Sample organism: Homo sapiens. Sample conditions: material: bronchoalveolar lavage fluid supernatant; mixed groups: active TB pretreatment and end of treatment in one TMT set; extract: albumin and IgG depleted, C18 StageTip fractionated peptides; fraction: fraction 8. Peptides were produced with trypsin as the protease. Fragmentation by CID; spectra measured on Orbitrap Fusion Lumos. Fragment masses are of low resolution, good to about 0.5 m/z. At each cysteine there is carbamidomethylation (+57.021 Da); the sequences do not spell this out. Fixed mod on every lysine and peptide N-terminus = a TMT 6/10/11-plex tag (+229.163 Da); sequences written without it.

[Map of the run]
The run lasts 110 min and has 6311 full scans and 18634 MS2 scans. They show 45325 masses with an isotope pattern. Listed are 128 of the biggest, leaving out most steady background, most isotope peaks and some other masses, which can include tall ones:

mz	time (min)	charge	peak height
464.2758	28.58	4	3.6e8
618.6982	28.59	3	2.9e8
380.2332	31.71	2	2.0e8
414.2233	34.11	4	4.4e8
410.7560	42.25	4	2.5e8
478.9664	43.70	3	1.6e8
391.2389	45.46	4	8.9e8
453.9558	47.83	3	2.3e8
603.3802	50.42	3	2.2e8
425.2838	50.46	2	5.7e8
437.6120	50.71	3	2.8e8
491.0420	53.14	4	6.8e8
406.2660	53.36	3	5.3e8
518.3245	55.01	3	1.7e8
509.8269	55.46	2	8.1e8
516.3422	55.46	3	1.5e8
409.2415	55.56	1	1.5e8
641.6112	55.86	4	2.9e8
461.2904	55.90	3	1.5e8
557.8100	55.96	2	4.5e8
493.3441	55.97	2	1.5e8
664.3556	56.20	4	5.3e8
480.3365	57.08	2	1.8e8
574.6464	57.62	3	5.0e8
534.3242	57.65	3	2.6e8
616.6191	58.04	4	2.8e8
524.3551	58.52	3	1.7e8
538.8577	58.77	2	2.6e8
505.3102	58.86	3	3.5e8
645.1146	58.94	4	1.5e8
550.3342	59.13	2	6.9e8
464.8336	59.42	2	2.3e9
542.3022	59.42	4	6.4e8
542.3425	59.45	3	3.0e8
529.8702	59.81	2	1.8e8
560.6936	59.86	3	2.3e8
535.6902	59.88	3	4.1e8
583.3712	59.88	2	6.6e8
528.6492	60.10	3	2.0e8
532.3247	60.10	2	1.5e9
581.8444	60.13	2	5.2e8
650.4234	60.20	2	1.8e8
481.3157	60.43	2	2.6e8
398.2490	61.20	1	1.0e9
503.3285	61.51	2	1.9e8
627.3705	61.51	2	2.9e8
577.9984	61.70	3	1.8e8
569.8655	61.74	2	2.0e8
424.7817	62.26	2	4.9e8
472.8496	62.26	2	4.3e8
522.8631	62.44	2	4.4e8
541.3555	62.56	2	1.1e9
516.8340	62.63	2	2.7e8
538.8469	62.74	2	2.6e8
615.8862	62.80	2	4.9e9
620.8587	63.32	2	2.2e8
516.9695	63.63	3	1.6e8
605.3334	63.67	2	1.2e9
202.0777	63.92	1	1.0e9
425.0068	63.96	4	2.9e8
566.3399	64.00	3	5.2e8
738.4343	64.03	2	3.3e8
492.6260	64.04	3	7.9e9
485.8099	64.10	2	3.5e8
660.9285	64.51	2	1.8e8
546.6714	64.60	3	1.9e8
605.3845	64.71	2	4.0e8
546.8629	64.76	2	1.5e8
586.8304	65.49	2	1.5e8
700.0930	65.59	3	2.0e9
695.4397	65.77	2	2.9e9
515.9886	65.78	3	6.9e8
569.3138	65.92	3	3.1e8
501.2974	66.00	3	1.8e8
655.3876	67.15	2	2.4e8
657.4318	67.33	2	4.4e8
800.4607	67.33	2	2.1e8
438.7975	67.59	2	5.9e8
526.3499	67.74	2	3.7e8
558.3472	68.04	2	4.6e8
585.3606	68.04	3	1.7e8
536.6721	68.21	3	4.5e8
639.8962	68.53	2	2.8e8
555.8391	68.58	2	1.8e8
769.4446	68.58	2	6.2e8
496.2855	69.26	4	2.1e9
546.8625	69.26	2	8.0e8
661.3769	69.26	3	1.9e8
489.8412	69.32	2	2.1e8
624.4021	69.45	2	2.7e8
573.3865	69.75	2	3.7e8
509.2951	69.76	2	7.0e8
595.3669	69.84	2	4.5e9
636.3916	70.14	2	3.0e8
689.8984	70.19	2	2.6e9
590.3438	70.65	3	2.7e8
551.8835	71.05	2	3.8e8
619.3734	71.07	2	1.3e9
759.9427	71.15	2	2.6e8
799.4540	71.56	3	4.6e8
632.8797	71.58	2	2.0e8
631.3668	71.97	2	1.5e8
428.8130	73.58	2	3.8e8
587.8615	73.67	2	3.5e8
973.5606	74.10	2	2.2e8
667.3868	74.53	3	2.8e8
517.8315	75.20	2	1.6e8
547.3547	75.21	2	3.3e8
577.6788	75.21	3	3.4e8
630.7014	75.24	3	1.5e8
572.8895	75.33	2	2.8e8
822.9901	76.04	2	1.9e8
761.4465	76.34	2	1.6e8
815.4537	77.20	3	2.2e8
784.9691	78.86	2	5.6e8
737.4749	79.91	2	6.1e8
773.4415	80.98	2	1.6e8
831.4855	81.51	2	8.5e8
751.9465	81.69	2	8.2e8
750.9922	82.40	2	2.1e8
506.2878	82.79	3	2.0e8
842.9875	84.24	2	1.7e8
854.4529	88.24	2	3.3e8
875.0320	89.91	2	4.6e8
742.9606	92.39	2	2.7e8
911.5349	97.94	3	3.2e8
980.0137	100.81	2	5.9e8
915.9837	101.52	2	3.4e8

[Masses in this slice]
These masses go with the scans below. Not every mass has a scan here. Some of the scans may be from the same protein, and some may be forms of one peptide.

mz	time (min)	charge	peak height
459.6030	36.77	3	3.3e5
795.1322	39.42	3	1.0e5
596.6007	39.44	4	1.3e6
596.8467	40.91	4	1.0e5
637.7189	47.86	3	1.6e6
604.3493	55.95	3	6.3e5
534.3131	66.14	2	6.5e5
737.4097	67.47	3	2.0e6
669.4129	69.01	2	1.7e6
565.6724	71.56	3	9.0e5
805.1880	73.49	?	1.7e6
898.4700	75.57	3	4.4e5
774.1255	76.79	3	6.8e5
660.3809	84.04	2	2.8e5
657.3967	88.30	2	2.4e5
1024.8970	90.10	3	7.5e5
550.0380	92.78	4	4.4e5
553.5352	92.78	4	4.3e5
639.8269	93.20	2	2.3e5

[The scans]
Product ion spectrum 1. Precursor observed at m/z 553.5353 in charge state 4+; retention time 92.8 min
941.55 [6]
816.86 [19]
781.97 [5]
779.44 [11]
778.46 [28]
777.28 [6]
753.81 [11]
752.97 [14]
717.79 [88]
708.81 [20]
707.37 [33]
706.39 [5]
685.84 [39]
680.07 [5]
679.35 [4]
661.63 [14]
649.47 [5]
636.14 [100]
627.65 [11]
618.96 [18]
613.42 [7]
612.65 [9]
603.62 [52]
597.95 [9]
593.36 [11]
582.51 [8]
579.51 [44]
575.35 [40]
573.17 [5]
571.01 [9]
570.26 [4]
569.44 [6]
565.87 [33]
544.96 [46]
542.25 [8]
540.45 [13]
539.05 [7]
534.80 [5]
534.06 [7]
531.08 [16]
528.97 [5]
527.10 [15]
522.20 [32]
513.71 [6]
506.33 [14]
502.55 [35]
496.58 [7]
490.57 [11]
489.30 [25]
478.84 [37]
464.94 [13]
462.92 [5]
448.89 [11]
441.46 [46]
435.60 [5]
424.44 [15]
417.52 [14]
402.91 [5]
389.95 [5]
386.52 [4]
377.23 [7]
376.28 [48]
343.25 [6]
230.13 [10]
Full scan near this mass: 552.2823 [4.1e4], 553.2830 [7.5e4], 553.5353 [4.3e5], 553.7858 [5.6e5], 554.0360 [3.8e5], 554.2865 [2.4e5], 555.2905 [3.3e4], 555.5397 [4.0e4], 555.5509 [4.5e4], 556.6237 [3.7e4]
Interpreted peaks: y1 +K 376.28, y2 +I 489.30, y3 +C 649.47, y4 +G 706.39, y7++ +D[Cation:Ca]LA 522.20, y8++ +N 579.51, y9++ +L 636.14, y11++ +AY 752.97, b1 +L 343.25, b2 +Y 506.33, b3 +S 593.36, b4 +N 707.37, b5 +A 778.46, b6 +Y 941.55, b9++ +LND[Cation:Ca] 661.63, b12++ +LAG 781.97, b3-H2O 575.35, a4 679.35, b10++ or y10++ 717.79, y1 isotope 377.23, b5 isotope 779.44
Possible sequences:
* LYSNAYLNDLAGCIK and a calcium ion in place of two protons (+37.947 Da), position not fixed by the fragments | 0.90
Protein: Aldehyde dehydrogenase 1A1 (ALDH1A1, P00352)

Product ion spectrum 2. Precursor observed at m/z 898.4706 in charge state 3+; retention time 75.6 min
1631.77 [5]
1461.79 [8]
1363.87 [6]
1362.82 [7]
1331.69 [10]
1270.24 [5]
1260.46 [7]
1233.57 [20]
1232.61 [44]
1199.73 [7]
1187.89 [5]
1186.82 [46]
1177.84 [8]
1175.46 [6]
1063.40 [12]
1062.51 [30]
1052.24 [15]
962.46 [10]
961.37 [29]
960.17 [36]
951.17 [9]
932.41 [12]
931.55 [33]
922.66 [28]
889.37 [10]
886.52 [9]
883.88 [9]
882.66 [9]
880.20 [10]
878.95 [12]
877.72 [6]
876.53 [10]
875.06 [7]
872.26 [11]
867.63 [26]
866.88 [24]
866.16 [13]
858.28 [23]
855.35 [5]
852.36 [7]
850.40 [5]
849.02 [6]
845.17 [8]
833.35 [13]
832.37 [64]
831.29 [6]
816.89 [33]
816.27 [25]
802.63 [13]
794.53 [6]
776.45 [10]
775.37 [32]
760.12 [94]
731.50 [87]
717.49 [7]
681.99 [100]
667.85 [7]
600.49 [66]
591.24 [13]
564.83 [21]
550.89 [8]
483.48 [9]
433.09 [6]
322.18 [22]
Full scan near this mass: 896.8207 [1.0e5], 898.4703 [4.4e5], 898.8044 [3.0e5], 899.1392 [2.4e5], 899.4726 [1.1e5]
Interpreted peaks: y2 +FR 322.18, y5 +PGD 591.24, y7 +PS 775.37, y8 +G 832.37, y10 +TE 1062.51, y11 +L 1175.46, y12 +G 1232.61, y13 +V 1331.69, b4++ 483.48, b5++ +Y 564.83, b6 +A 1199.73, b6++ 600.49, b7 +Y 1362.82, b7++ 681.99, b8 +V 1461.79, b8++ 731.50, b9++ +G 760.12, b10 +L 1631.77, b10++ 816.89, b11++ +T 866.88, b12++ +E 931.55, b13++ +G 960.17, b15++ +PS 1052.24, b18++ +PGD 1186.82, b19++ +F 1260.46, b12-H2O++ 922.66, b13-H2O++ 951.17, b18-H2O++ 1177.84, y7 isotope 776.45, y8 isotope 833.35, y10 isotope 1063.40, y12 isotope 1233.57, b7 isotope 1363.87
Possible sequences:
* KYNTYAYVGLTEGPSPGDFR | 0.99
Protein: Pulmonary surfactant-associated protein A1 (SFTPA1, Q8IWL2) (or a close relative)

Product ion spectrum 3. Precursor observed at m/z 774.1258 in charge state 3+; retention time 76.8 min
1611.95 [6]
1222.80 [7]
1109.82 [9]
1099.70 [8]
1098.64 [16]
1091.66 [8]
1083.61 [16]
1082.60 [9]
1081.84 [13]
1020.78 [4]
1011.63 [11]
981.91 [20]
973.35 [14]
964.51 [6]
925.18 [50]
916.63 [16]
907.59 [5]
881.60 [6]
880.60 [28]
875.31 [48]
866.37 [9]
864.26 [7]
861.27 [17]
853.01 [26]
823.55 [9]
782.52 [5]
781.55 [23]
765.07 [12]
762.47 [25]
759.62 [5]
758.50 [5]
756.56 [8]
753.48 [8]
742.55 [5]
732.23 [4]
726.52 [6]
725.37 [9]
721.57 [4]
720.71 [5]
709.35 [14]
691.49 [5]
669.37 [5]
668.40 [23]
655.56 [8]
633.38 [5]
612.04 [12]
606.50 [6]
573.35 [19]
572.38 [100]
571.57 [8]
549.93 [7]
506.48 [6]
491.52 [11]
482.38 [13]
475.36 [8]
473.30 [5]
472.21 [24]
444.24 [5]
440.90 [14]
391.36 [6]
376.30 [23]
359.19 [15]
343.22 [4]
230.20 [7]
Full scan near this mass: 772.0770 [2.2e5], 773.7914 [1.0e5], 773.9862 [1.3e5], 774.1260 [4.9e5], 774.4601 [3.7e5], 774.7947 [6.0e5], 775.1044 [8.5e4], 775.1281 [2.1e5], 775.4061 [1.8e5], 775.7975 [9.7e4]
Interpreted peaks: y1 +K 376.30, y2 +V 475.36, y3 +P 572.38, y4 +H 709.35, y5 +N 823.55, y7 +ST 1011.63, y7++ 506.48, y8 +S 1098.64, y8++ 549.93, y9++ +I 606.50, y15++ 925.18, y16++ +I 981.91, b1 +E 359.19, b2 +I 472.21, b4 +PV 668.40, b5 +L 781.55, b6 +V 880.60, b6++ 440.90, b7++ +T 491.52, b8 +Q 1109.82, b9 +I 1222.80, b9++ 612.04, b10++ +S 655.56, b13 +STN 1611.95, b14++ +H 875.31, b16++ +PV 973.35, y4-H2O 691.49, y6-NH3 907.59, b8-H2O 1091.66, a2 444.24, a5 753.48, b2 isotope 473.30, y3 isotope 573.35, b4 isotope 669.37, b5 isotope 782.52, b6 isotope 881.60, y8 isotope 1099.70
Possible sequences:
* EIPVLVTQISSTNHPVK | 0.99
Protein: Plexin domain-containing protein 2 (PLXDC2, Q6UX71)

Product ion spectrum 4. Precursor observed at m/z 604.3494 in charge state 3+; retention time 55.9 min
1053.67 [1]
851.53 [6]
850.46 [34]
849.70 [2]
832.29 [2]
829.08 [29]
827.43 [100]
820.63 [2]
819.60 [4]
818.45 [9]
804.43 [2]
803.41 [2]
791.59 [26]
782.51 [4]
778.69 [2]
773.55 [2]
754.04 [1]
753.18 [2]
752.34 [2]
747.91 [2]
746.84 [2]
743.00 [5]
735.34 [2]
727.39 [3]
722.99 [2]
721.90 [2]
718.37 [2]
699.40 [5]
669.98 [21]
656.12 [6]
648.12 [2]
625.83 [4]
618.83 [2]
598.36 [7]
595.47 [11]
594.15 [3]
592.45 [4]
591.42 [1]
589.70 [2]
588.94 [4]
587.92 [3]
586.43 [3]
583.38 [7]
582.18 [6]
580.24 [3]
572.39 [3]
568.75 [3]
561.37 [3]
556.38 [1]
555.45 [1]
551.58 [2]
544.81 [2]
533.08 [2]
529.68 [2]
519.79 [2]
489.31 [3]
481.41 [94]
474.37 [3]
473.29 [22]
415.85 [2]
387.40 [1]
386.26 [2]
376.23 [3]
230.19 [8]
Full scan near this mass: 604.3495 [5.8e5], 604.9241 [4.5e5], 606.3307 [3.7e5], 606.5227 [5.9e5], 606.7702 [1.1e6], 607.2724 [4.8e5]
Interpreted peaks: y1 +K 376.23, y2 +P 473.29, y3++ +K 415.85, y4++ +M 481.41, y7++ +SSD 625.83, y8++ +F 699.40, y9++ +S 743.00, b3 +PSF 561.37, b6 +SSD 850.46, b8++ +MK 669.98, b9++ +P 718.37, y2 isotope 474.37, b6 isotope 851.53
Possible sequences:
* PSFSSDMKPK | 0.99
Protein: Liver carboxylesterase 1 (CES1, P23141)

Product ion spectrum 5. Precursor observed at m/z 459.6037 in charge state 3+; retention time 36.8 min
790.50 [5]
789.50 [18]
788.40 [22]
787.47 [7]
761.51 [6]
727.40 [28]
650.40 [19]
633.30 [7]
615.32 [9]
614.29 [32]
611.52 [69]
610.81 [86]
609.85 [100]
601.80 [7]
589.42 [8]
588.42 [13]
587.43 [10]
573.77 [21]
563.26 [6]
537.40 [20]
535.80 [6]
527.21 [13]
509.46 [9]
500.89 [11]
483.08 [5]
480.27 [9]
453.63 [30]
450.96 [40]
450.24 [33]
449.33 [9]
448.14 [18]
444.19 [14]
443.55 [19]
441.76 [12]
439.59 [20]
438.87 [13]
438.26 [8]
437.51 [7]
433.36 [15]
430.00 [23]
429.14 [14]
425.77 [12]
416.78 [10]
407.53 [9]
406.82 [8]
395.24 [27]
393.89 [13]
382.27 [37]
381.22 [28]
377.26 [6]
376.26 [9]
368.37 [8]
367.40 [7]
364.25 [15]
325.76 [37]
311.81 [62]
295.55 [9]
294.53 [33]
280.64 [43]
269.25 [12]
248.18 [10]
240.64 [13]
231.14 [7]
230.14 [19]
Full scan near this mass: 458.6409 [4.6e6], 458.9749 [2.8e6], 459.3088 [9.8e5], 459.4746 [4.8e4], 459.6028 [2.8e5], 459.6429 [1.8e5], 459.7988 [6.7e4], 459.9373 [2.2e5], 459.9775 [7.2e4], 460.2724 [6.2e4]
Interpreted peaks: y4 527.21, y5 +S 614.29, y6 +L 727.40, y6++ 364.25, b2 +IH 480.27, b2++ 240.64, b3 +G 537.40, b3++ 269.25, b4 +I 650.40, b4++ 325.76, b5++ +L 382.27, b6++ +S 425.77, b7++ +N 483.08, b9++ +TH 601.80, y3-H2O 395.24, b6-H2O++ 416.78, p-H2O+++ 453.63, y5 isotope 615.32
Possible sequences:
* IHGILSNTHR | 0.99
Protein: Plexin domain-containing protein 2 (PLXDC2, Q6UX71)

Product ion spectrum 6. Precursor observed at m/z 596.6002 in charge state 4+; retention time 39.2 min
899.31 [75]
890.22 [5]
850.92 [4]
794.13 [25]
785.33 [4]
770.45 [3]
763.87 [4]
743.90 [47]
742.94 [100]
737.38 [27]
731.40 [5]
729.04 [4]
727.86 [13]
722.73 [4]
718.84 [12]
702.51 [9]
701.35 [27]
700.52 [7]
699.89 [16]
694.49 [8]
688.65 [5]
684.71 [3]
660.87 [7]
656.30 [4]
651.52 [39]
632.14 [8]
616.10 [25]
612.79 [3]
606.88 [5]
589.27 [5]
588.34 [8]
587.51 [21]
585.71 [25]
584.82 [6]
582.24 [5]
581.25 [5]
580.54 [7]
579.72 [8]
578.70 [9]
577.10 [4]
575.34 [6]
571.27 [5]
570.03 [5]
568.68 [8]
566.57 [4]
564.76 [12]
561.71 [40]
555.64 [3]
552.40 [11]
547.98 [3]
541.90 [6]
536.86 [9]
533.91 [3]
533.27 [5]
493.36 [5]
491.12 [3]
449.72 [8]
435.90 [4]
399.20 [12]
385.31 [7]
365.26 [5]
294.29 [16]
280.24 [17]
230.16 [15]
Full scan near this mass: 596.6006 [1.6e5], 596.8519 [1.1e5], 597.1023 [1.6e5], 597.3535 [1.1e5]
Interpreted peaks: y4 491.12, y6 +PI 701.35, y9++ +PQR 541.90, y11++ +AA 612.79, y14++ +SSS 742.94, y15++ +T 794.13, y17++ +PL 899.31, b1 +K 587.51, b1++ 294.29, b3++ +PL 399.20, b6++ +TSS 536.86, b8++ +SA 616.10, b9++ +A 651.52, b12+++ +PQR 561.71, b17+++ 737.38, y13++ or b10++ 699.89, b1 isotope 588.34, y6 isotope 702.51
Possible sequences:
* KPLTSSSAAPQRPISTQR | 0.99
Protein: Microtubule-associated protein RP/EB family member 1 (MAPRE1, Q15691)

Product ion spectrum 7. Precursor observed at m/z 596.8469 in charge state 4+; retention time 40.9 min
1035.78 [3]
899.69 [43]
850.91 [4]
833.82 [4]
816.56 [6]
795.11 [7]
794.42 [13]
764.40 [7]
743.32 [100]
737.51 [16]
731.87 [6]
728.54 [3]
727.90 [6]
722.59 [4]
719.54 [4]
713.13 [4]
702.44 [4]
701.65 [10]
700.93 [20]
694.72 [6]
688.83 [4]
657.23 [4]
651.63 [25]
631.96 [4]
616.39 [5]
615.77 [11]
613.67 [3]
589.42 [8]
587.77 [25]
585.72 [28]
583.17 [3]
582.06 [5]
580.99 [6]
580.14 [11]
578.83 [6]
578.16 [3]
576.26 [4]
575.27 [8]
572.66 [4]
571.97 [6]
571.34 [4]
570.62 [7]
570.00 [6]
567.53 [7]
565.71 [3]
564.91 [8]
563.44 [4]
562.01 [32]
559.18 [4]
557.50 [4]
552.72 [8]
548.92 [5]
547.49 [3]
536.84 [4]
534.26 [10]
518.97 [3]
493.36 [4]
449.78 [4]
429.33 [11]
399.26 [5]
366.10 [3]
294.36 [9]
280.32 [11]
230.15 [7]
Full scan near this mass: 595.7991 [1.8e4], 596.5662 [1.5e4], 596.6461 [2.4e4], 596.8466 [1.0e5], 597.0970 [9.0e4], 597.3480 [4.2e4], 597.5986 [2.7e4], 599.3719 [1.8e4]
Against scan 6, the neutral mass is about 0.99 Da heavier. The peaks in common include scan 6's b1, b1++, b9++, y6, y15++ and y17++.
Interpreted peaks: y6 701.65, y7++ +R 429.33, y10++ +APQ[Deamidated] 578.16, y11++ +A 613.67, y12++ +S 657.23, y15++ +TSS 794.42, y17++ +PL 899.69, b1 +K 587.77, b1++ 294.36, b9++ 651.63, y16-H2O+++ or b12+++ 562.01
Possible sequences:
* KPLTSSSAAPQ[Deamidated]RPISTQR | 0.70
* KPLTSSSAAPQRPISTQ[Deamidated]R | 0.20
Same sequence; the site is what is uncertain.
Protein: Microtubule-associated protein RP/EB family member 1 (MAPRE1, Q15691)

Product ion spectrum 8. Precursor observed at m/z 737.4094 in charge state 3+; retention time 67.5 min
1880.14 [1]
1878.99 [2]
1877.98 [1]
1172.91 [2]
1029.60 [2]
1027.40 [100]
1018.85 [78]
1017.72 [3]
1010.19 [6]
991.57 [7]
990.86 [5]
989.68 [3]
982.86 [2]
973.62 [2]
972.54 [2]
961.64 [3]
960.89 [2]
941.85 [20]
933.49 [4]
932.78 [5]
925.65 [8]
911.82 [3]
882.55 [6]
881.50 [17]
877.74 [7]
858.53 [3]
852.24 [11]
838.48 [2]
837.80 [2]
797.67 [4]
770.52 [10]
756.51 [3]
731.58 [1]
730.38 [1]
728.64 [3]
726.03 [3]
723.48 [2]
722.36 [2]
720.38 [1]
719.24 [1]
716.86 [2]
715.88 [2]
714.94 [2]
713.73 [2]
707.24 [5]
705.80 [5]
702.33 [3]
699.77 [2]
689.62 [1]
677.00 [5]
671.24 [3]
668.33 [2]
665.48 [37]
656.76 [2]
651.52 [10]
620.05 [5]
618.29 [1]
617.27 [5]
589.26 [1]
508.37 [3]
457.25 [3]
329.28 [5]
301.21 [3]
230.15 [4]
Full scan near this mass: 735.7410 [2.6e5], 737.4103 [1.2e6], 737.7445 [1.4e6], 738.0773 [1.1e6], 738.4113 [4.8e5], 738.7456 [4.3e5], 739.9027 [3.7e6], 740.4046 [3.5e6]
Interpreted peaks: y4 508.37, y5 +Y 671.24, y7 +PL 881.50, y8++ +K 620.05, y9++ +N 677.00, y11++ +IQ 797.67, y12++ +C 877.74, y13++ +Q 941.85, b1 +V 329.28, b2 +Q 457.25, b3 +C 617.27, b5 +IQ 858.53, b6 +N 972.54, b7++ +K 665.48, b9++ +PL 770.52, b10++ +Y 852.24, b11++ +F 925.65, b13++ +AD 1018.85, a1 301.21, b3 isotope 618.29, y7 isotope 882.55, b6 isotope 973.62
Possible sequences:
* VQCIQNKPLYFADR | 0.99
Protein: Annexin A2 (ANXA2, P07355)

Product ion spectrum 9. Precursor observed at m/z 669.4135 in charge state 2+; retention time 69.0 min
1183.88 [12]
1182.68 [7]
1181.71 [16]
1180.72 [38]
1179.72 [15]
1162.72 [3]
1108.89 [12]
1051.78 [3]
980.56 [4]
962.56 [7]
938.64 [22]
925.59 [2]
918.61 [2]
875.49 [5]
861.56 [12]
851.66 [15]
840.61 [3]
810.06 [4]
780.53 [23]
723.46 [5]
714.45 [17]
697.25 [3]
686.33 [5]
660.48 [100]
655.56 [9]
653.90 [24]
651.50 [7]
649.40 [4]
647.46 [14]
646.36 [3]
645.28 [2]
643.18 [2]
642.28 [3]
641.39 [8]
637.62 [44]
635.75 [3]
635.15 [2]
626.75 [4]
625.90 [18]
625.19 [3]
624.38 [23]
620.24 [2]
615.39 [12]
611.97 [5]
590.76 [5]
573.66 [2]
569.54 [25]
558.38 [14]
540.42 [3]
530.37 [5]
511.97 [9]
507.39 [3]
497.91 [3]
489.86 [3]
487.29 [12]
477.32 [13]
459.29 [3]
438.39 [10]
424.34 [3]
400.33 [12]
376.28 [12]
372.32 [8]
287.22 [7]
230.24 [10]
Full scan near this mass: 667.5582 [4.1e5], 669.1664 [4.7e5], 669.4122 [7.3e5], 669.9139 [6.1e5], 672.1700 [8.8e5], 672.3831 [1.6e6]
Interpreted peaks: y1 +K 376.28, y2 +T 477.32, y3 +F 624.38, y4 +V 723.46, y5 +G 780.53, y6 +A 851.66, y7 +S 938.64, y8 +L 1051.78, b1 +G 287.22, b2 +L 400.33, b3 +S 487.29, b4 +A 558.38, b5 +G 615.39, b6 +V 714.45, b7 +F 861.56, b8 +T 962.56, b4-H2O 540.42, a2 372.32, a4 530.37, p-H2O++ 660.48, y3 isotope 625.19
Possible sequences:
* GLSAGVFTK | 0.99
Protein: Aldehyde dehydrogenase 1A1 (ALDH1A1, P00352)

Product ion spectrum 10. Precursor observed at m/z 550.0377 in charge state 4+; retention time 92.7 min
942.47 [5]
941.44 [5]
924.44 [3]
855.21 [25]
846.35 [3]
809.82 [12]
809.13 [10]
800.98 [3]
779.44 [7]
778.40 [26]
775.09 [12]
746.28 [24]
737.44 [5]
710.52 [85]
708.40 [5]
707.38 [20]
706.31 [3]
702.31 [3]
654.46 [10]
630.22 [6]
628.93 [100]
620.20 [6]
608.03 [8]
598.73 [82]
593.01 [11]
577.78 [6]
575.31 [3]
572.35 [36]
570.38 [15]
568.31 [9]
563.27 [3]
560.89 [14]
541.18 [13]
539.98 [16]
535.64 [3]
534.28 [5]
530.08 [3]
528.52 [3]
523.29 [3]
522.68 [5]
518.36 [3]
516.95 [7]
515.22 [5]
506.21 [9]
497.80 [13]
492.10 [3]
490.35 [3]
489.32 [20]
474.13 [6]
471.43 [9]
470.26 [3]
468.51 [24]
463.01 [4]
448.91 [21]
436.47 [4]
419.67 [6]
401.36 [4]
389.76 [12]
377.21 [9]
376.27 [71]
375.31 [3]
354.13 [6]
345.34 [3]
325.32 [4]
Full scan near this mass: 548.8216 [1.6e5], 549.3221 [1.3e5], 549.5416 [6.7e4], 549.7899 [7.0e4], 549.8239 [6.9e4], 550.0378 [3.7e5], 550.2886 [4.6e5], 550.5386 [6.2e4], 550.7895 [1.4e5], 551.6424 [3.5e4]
Interpreted peaks: nothing assigned
Possible sequences: none found

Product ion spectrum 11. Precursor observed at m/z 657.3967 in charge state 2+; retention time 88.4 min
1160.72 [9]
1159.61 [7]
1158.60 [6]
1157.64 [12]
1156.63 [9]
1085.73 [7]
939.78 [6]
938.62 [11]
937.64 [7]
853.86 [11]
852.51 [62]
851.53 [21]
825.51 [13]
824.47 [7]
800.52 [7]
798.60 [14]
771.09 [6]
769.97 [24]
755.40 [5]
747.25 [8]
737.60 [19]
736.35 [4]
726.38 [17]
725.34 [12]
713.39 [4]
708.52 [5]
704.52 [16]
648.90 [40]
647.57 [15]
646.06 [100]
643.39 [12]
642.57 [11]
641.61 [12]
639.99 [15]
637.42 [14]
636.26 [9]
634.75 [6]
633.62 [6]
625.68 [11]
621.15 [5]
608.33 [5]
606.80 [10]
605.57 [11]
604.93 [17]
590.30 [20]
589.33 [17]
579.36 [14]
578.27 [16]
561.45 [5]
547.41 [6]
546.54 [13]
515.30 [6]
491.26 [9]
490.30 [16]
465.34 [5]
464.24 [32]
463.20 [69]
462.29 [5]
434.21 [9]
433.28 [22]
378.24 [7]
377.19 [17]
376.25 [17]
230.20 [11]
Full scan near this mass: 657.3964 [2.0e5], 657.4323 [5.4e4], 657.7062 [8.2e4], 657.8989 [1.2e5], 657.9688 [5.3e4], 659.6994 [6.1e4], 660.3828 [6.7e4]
Interpreted peaks: y1 +K 376.25, y2 +S 463.20, y3 +N[Deamidated] 578.27, y4 +F 725.34, y5 +V 824.47, y6 +L 937.64, b1 +F 377.19, b2 +L 490.30, b3 +V 589.33, b4 +F 736.35, b5 +N[Deamidated] 851.53, b6 +S 938.62, a2 462.29, a3 561.45, b6 isotope 939.78
Possible sequences:
* FLVFN[Deamidated]SK | 0.99
Protein: Glycerol kinase (GK, P32189) (or a close relative)

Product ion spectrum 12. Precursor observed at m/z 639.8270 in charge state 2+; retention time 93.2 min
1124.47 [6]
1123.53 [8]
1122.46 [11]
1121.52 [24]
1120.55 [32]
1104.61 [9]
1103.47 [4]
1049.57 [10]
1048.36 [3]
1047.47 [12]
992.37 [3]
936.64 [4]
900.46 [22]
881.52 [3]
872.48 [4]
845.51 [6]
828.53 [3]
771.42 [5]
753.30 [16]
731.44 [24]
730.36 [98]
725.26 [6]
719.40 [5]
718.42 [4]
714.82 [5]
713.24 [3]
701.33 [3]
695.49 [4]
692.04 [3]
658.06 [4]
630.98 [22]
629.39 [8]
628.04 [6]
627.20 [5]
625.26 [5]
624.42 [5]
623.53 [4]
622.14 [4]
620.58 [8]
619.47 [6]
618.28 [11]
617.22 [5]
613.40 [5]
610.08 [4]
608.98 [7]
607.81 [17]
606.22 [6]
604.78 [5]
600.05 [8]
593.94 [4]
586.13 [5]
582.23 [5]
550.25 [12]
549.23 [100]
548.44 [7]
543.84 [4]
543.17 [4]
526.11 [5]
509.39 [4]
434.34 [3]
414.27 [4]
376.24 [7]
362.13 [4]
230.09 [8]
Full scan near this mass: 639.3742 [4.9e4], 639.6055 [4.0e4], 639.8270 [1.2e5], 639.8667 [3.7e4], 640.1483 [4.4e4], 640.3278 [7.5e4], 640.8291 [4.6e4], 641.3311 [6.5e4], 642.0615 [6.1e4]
Interpreted peaks: y6 730.36, y7 +D 845.51, y8 +F 992.37, b2 +GF 434.34, b3 +D 549.23, b4 +G 606.22, b5 +F 753.30, b6 +F 900.46, b7 +F 1047.47, b8 +G 1104.61, y3-NH3 362.13, y6-NH3 713.24, p-H2O++ 630.98, b3 isotope 550.25, y6 isotope 731.44, b7 isotope 1048.36
Possible sequences:
* GFDGFFFGR | 0.99
Protein: Lysosomal alpha-mannosidase (MAN2B1, O00754)

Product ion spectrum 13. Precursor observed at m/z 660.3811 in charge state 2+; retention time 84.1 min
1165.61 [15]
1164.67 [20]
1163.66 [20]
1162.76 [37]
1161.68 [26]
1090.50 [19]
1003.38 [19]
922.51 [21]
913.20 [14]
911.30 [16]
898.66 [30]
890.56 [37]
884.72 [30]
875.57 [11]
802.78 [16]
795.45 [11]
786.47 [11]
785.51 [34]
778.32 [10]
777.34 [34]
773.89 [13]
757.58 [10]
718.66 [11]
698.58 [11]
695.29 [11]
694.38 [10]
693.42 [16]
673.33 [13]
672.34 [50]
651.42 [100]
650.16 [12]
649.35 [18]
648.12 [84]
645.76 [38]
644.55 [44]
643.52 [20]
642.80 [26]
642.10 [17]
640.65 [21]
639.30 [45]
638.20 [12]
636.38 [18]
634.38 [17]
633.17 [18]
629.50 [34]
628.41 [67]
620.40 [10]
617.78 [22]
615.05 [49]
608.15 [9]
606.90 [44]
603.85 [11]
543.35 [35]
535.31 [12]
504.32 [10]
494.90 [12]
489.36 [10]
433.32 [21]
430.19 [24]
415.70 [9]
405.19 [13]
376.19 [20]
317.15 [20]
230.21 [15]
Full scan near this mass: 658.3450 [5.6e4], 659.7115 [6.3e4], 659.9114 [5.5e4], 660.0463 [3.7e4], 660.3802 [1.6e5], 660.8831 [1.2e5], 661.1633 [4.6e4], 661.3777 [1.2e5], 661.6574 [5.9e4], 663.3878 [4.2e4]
Interpreted peaks: y4 535.31, y5 +I 648.12, y6 +E 777.34, y7 +I 890.56, y8 +L 1003.38, b1 +S 317.15, b2 +L 430.19, b3 +I 543.35, b4 +E 672.34, b5 +I 785.51, b6 +I 898.66, y3-NH3 405.19, p-H2O++ 651.42, b4 isotope 673.33, y6 isotope 778.32, b5 isotope 786.47
Possible sequences:
* SLIEIICSR | 0.99
Protein: Annexin A2 (ANXA2, P07355) (or a close relative)

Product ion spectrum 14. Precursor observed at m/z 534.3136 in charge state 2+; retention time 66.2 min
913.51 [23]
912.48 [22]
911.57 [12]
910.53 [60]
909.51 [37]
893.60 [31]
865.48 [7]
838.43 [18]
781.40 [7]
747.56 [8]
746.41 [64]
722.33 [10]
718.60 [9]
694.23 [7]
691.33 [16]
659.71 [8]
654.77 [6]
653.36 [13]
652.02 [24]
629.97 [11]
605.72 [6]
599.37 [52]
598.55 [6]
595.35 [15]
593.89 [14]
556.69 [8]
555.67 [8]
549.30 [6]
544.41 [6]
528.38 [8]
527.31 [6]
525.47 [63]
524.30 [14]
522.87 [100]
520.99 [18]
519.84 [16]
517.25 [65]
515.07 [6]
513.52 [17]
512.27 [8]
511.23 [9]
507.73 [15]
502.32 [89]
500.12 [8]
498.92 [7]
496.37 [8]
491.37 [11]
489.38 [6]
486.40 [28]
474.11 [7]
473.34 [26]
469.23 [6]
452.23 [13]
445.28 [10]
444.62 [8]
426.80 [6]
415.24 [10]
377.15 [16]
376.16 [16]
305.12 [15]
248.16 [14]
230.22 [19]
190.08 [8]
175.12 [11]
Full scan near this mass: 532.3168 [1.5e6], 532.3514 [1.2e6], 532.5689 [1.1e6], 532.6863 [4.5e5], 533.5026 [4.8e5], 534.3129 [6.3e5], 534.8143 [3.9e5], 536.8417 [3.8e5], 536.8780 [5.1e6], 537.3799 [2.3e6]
Interpreted peaks: y1 +R 175.12, y5 653.36, y6 +Q 781.40, b2 +GQ 415.24, b3 +A 486.40, b4 +L 599.37, b5 +F 746.41, b6 +F 893.60, y2-NH3 305.12, y3-NH3 452.23, a6 865.48, p-H2O++ 525.47, b5 isotope 747.56
Possible sequences:
* GQALFFR | 0.99
Protein: Putative protein-lysine deacylase ABHD14B (ABHD14B, Q96IU4)

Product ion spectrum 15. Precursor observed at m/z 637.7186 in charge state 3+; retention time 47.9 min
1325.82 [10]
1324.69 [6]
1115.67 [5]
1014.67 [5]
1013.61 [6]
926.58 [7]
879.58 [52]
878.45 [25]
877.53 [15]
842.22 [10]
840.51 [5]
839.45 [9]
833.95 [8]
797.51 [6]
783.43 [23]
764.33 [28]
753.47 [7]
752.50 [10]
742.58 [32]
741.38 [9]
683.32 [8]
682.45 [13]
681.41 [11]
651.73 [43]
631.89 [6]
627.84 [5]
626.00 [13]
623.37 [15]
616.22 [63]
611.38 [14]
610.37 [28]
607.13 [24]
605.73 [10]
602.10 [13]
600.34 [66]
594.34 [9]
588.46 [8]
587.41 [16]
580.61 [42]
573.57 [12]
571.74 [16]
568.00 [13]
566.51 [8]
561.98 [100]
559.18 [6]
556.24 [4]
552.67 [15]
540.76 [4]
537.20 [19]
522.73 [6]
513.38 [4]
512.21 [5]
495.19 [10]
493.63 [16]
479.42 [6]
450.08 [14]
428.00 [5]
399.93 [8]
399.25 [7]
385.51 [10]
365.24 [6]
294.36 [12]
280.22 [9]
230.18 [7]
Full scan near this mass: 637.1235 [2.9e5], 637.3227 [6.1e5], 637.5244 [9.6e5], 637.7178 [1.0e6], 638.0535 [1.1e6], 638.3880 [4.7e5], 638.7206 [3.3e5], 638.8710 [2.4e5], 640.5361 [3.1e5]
Relative to scan 6, the neutral mass is about 472.24 Da lighter. The peaks in common include that scan's b1, b1++, b3++, b6++, b8++, b9++ and b12+++.
Interpreted peaks: y5 610.37, y6 +A 681.41, y7 +A 752.50, y8 +S 839.45, y9 +S 926.58, y10 +S 1013.61, y13 +PLT 1324.69, b1 +K 587.41, b1++ 294.36, b3 +PL 797.51, b3++ 399.25, b4++ +T 450.08, b5++ +S 493.63, b6++ +S 537.20, b7++ +S 580.61, b8++ +A 616.22, b9++ +A 651.73, b11++ +PQ 764.33, b12++ +R 842.22, b12+++ 561.98, b13+++ +P 594.34, b8-H2O++ 607.13, p-H2O+++ 631.89, b1 isotope 588.46, y5 isotope 611.38, y8 isotope 840.51, y10 isotope 1014.67
Possible sequences:
* KPLTSSSAAPQRPI | 0.99
Protein: Microtubule-associated protein RP/EB family member 1 (MAPRE1, Q15691)

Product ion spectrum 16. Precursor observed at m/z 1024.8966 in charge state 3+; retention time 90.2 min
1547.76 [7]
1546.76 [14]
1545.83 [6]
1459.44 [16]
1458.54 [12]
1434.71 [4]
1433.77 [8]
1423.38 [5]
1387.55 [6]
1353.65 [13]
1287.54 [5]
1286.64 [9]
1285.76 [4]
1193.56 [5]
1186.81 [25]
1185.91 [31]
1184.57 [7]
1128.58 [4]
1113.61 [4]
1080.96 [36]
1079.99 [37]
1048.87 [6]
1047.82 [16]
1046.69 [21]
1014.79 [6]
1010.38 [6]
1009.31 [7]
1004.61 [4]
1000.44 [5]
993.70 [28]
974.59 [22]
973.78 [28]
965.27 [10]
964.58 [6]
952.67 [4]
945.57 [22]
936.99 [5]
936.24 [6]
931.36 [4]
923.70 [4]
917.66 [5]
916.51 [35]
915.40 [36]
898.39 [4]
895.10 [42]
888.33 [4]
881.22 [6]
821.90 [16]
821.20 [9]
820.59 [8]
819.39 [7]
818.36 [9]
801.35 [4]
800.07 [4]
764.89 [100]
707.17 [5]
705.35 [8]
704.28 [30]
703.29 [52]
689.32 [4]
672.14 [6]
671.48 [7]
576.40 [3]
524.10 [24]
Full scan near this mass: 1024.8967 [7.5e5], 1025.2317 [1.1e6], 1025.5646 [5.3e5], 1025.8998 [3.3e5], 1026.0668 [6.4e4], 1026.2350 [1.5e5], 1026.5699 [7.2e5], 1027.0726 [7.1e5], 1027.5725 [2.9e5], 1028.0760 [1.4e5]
Interpreted peaks: y6 703.29, y7 +N[Deamidated] 818.36, y8 +P 915.40, y11 +GVL 1184.57, y12 +T 1285.76, y14 +LF 1545.83, b4 576.40, b5 +L 689.32, b6 +K 1046.69, b6++ 524.10, b12++ 821.20, b15++ +FTG 973.78, b17++ +VL 1079.99, b19++ +PN[Deamidated] 1185.91, y7-NH3 801.35, y8-NH3 898.39, y15-H2O++ 821.90, b21-H2O++ 1286.64, y6 isotope 704.28, b6 isotope 1047.82
Possible sequences:
* ASTSLKPPTADLFTGVLPN[Deamidated]GYNPPR | 0.95
Protein: Lysosomal alpha-mannosidase (MAN2B1, O00754)

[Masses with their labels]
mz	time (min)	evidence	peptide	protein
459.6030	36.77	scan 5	IHGILSNTHR	PLXDC2
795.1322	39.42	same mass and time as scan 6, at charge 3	KPLTSSSAAPQRPISTQR	MAPRE1
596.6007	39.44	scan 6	KPLTSSSAAPQRPISTQR	MAPRE1
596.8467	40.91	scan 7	KPLTSSSAAPQ[Deamidated]RPISTQR (site uncertain)	MAPRE1
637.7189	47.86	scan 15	KPLTSSSAAPQRPI	MAPRE1
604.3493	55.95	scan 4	PSFSSDMKPK	CES1
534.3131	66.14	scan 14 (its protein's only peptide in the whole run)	GQALFFR	ABHD14B (rests on one peptide)
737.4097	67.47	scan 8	VQCIQNKPLYFADR	ANXA2
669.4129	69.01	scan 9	GLSAGVFTK	ALDH1A1
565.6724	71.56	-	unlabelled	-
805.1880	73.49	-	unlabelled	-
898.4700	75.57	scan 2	KYNTYAYVGLTEGPSPGDFR	SFTPA1 (or a close relative)
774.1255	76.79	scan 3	EIPVLVTQISSTNHPVK	PLXDC2
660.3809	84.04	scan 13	SLIEIICSR	ANXA2 (or a close relative)
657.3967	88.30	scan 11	FLVFN[Deamidated]SK	GK (or a close relative)
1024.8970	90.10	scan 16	ASTSLKPPTADLFTGVLPN[Deamidated]GYNPPR	MAN2B1
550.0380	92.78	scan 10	unlabelled	-
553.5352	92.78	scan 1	LYSNAYLNDLAGCIK + a calcium ion in place of two protons (+37.947 Da) (site open)	ALDH1A1
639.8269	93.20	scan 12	GFDGFFFGR	MAN2B1

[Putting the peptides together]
- Scans 1 and 9: 2 peptides of Aldehyde dehydrogenase 1A1 (ALDH1A1, P00352). These scans cover residues 114-128 and 427-435 of its 501 residues.
- Scans 3 and 5: 2 peptides of Plexin domain-containing protein 2 (PLXDC2, Q6UX71). These scans cover residues 145-154 and 261-277 of its 529 residues.
- Scans 6, 7 and 15: 2 peptides of Microtubule-associated protein RP/EB family member 1 (MAPRE1, Q15691). These scans cover residues 151-168 of its 268 residues.
- Scans 8 and 13: 2 peptides of Annexin A2 (ANXA2, P07355). These scans cover residues 127-135 and 260-273 of its 339 residues. 1 of the peptides could also come from a close relative.
- Scans 12 and 16: 2 peptides of Lysosomal alpha-mannosidase (MAN2B1, O00754). These scans cover residues 212-220 and 241-265 of its 1011 residues.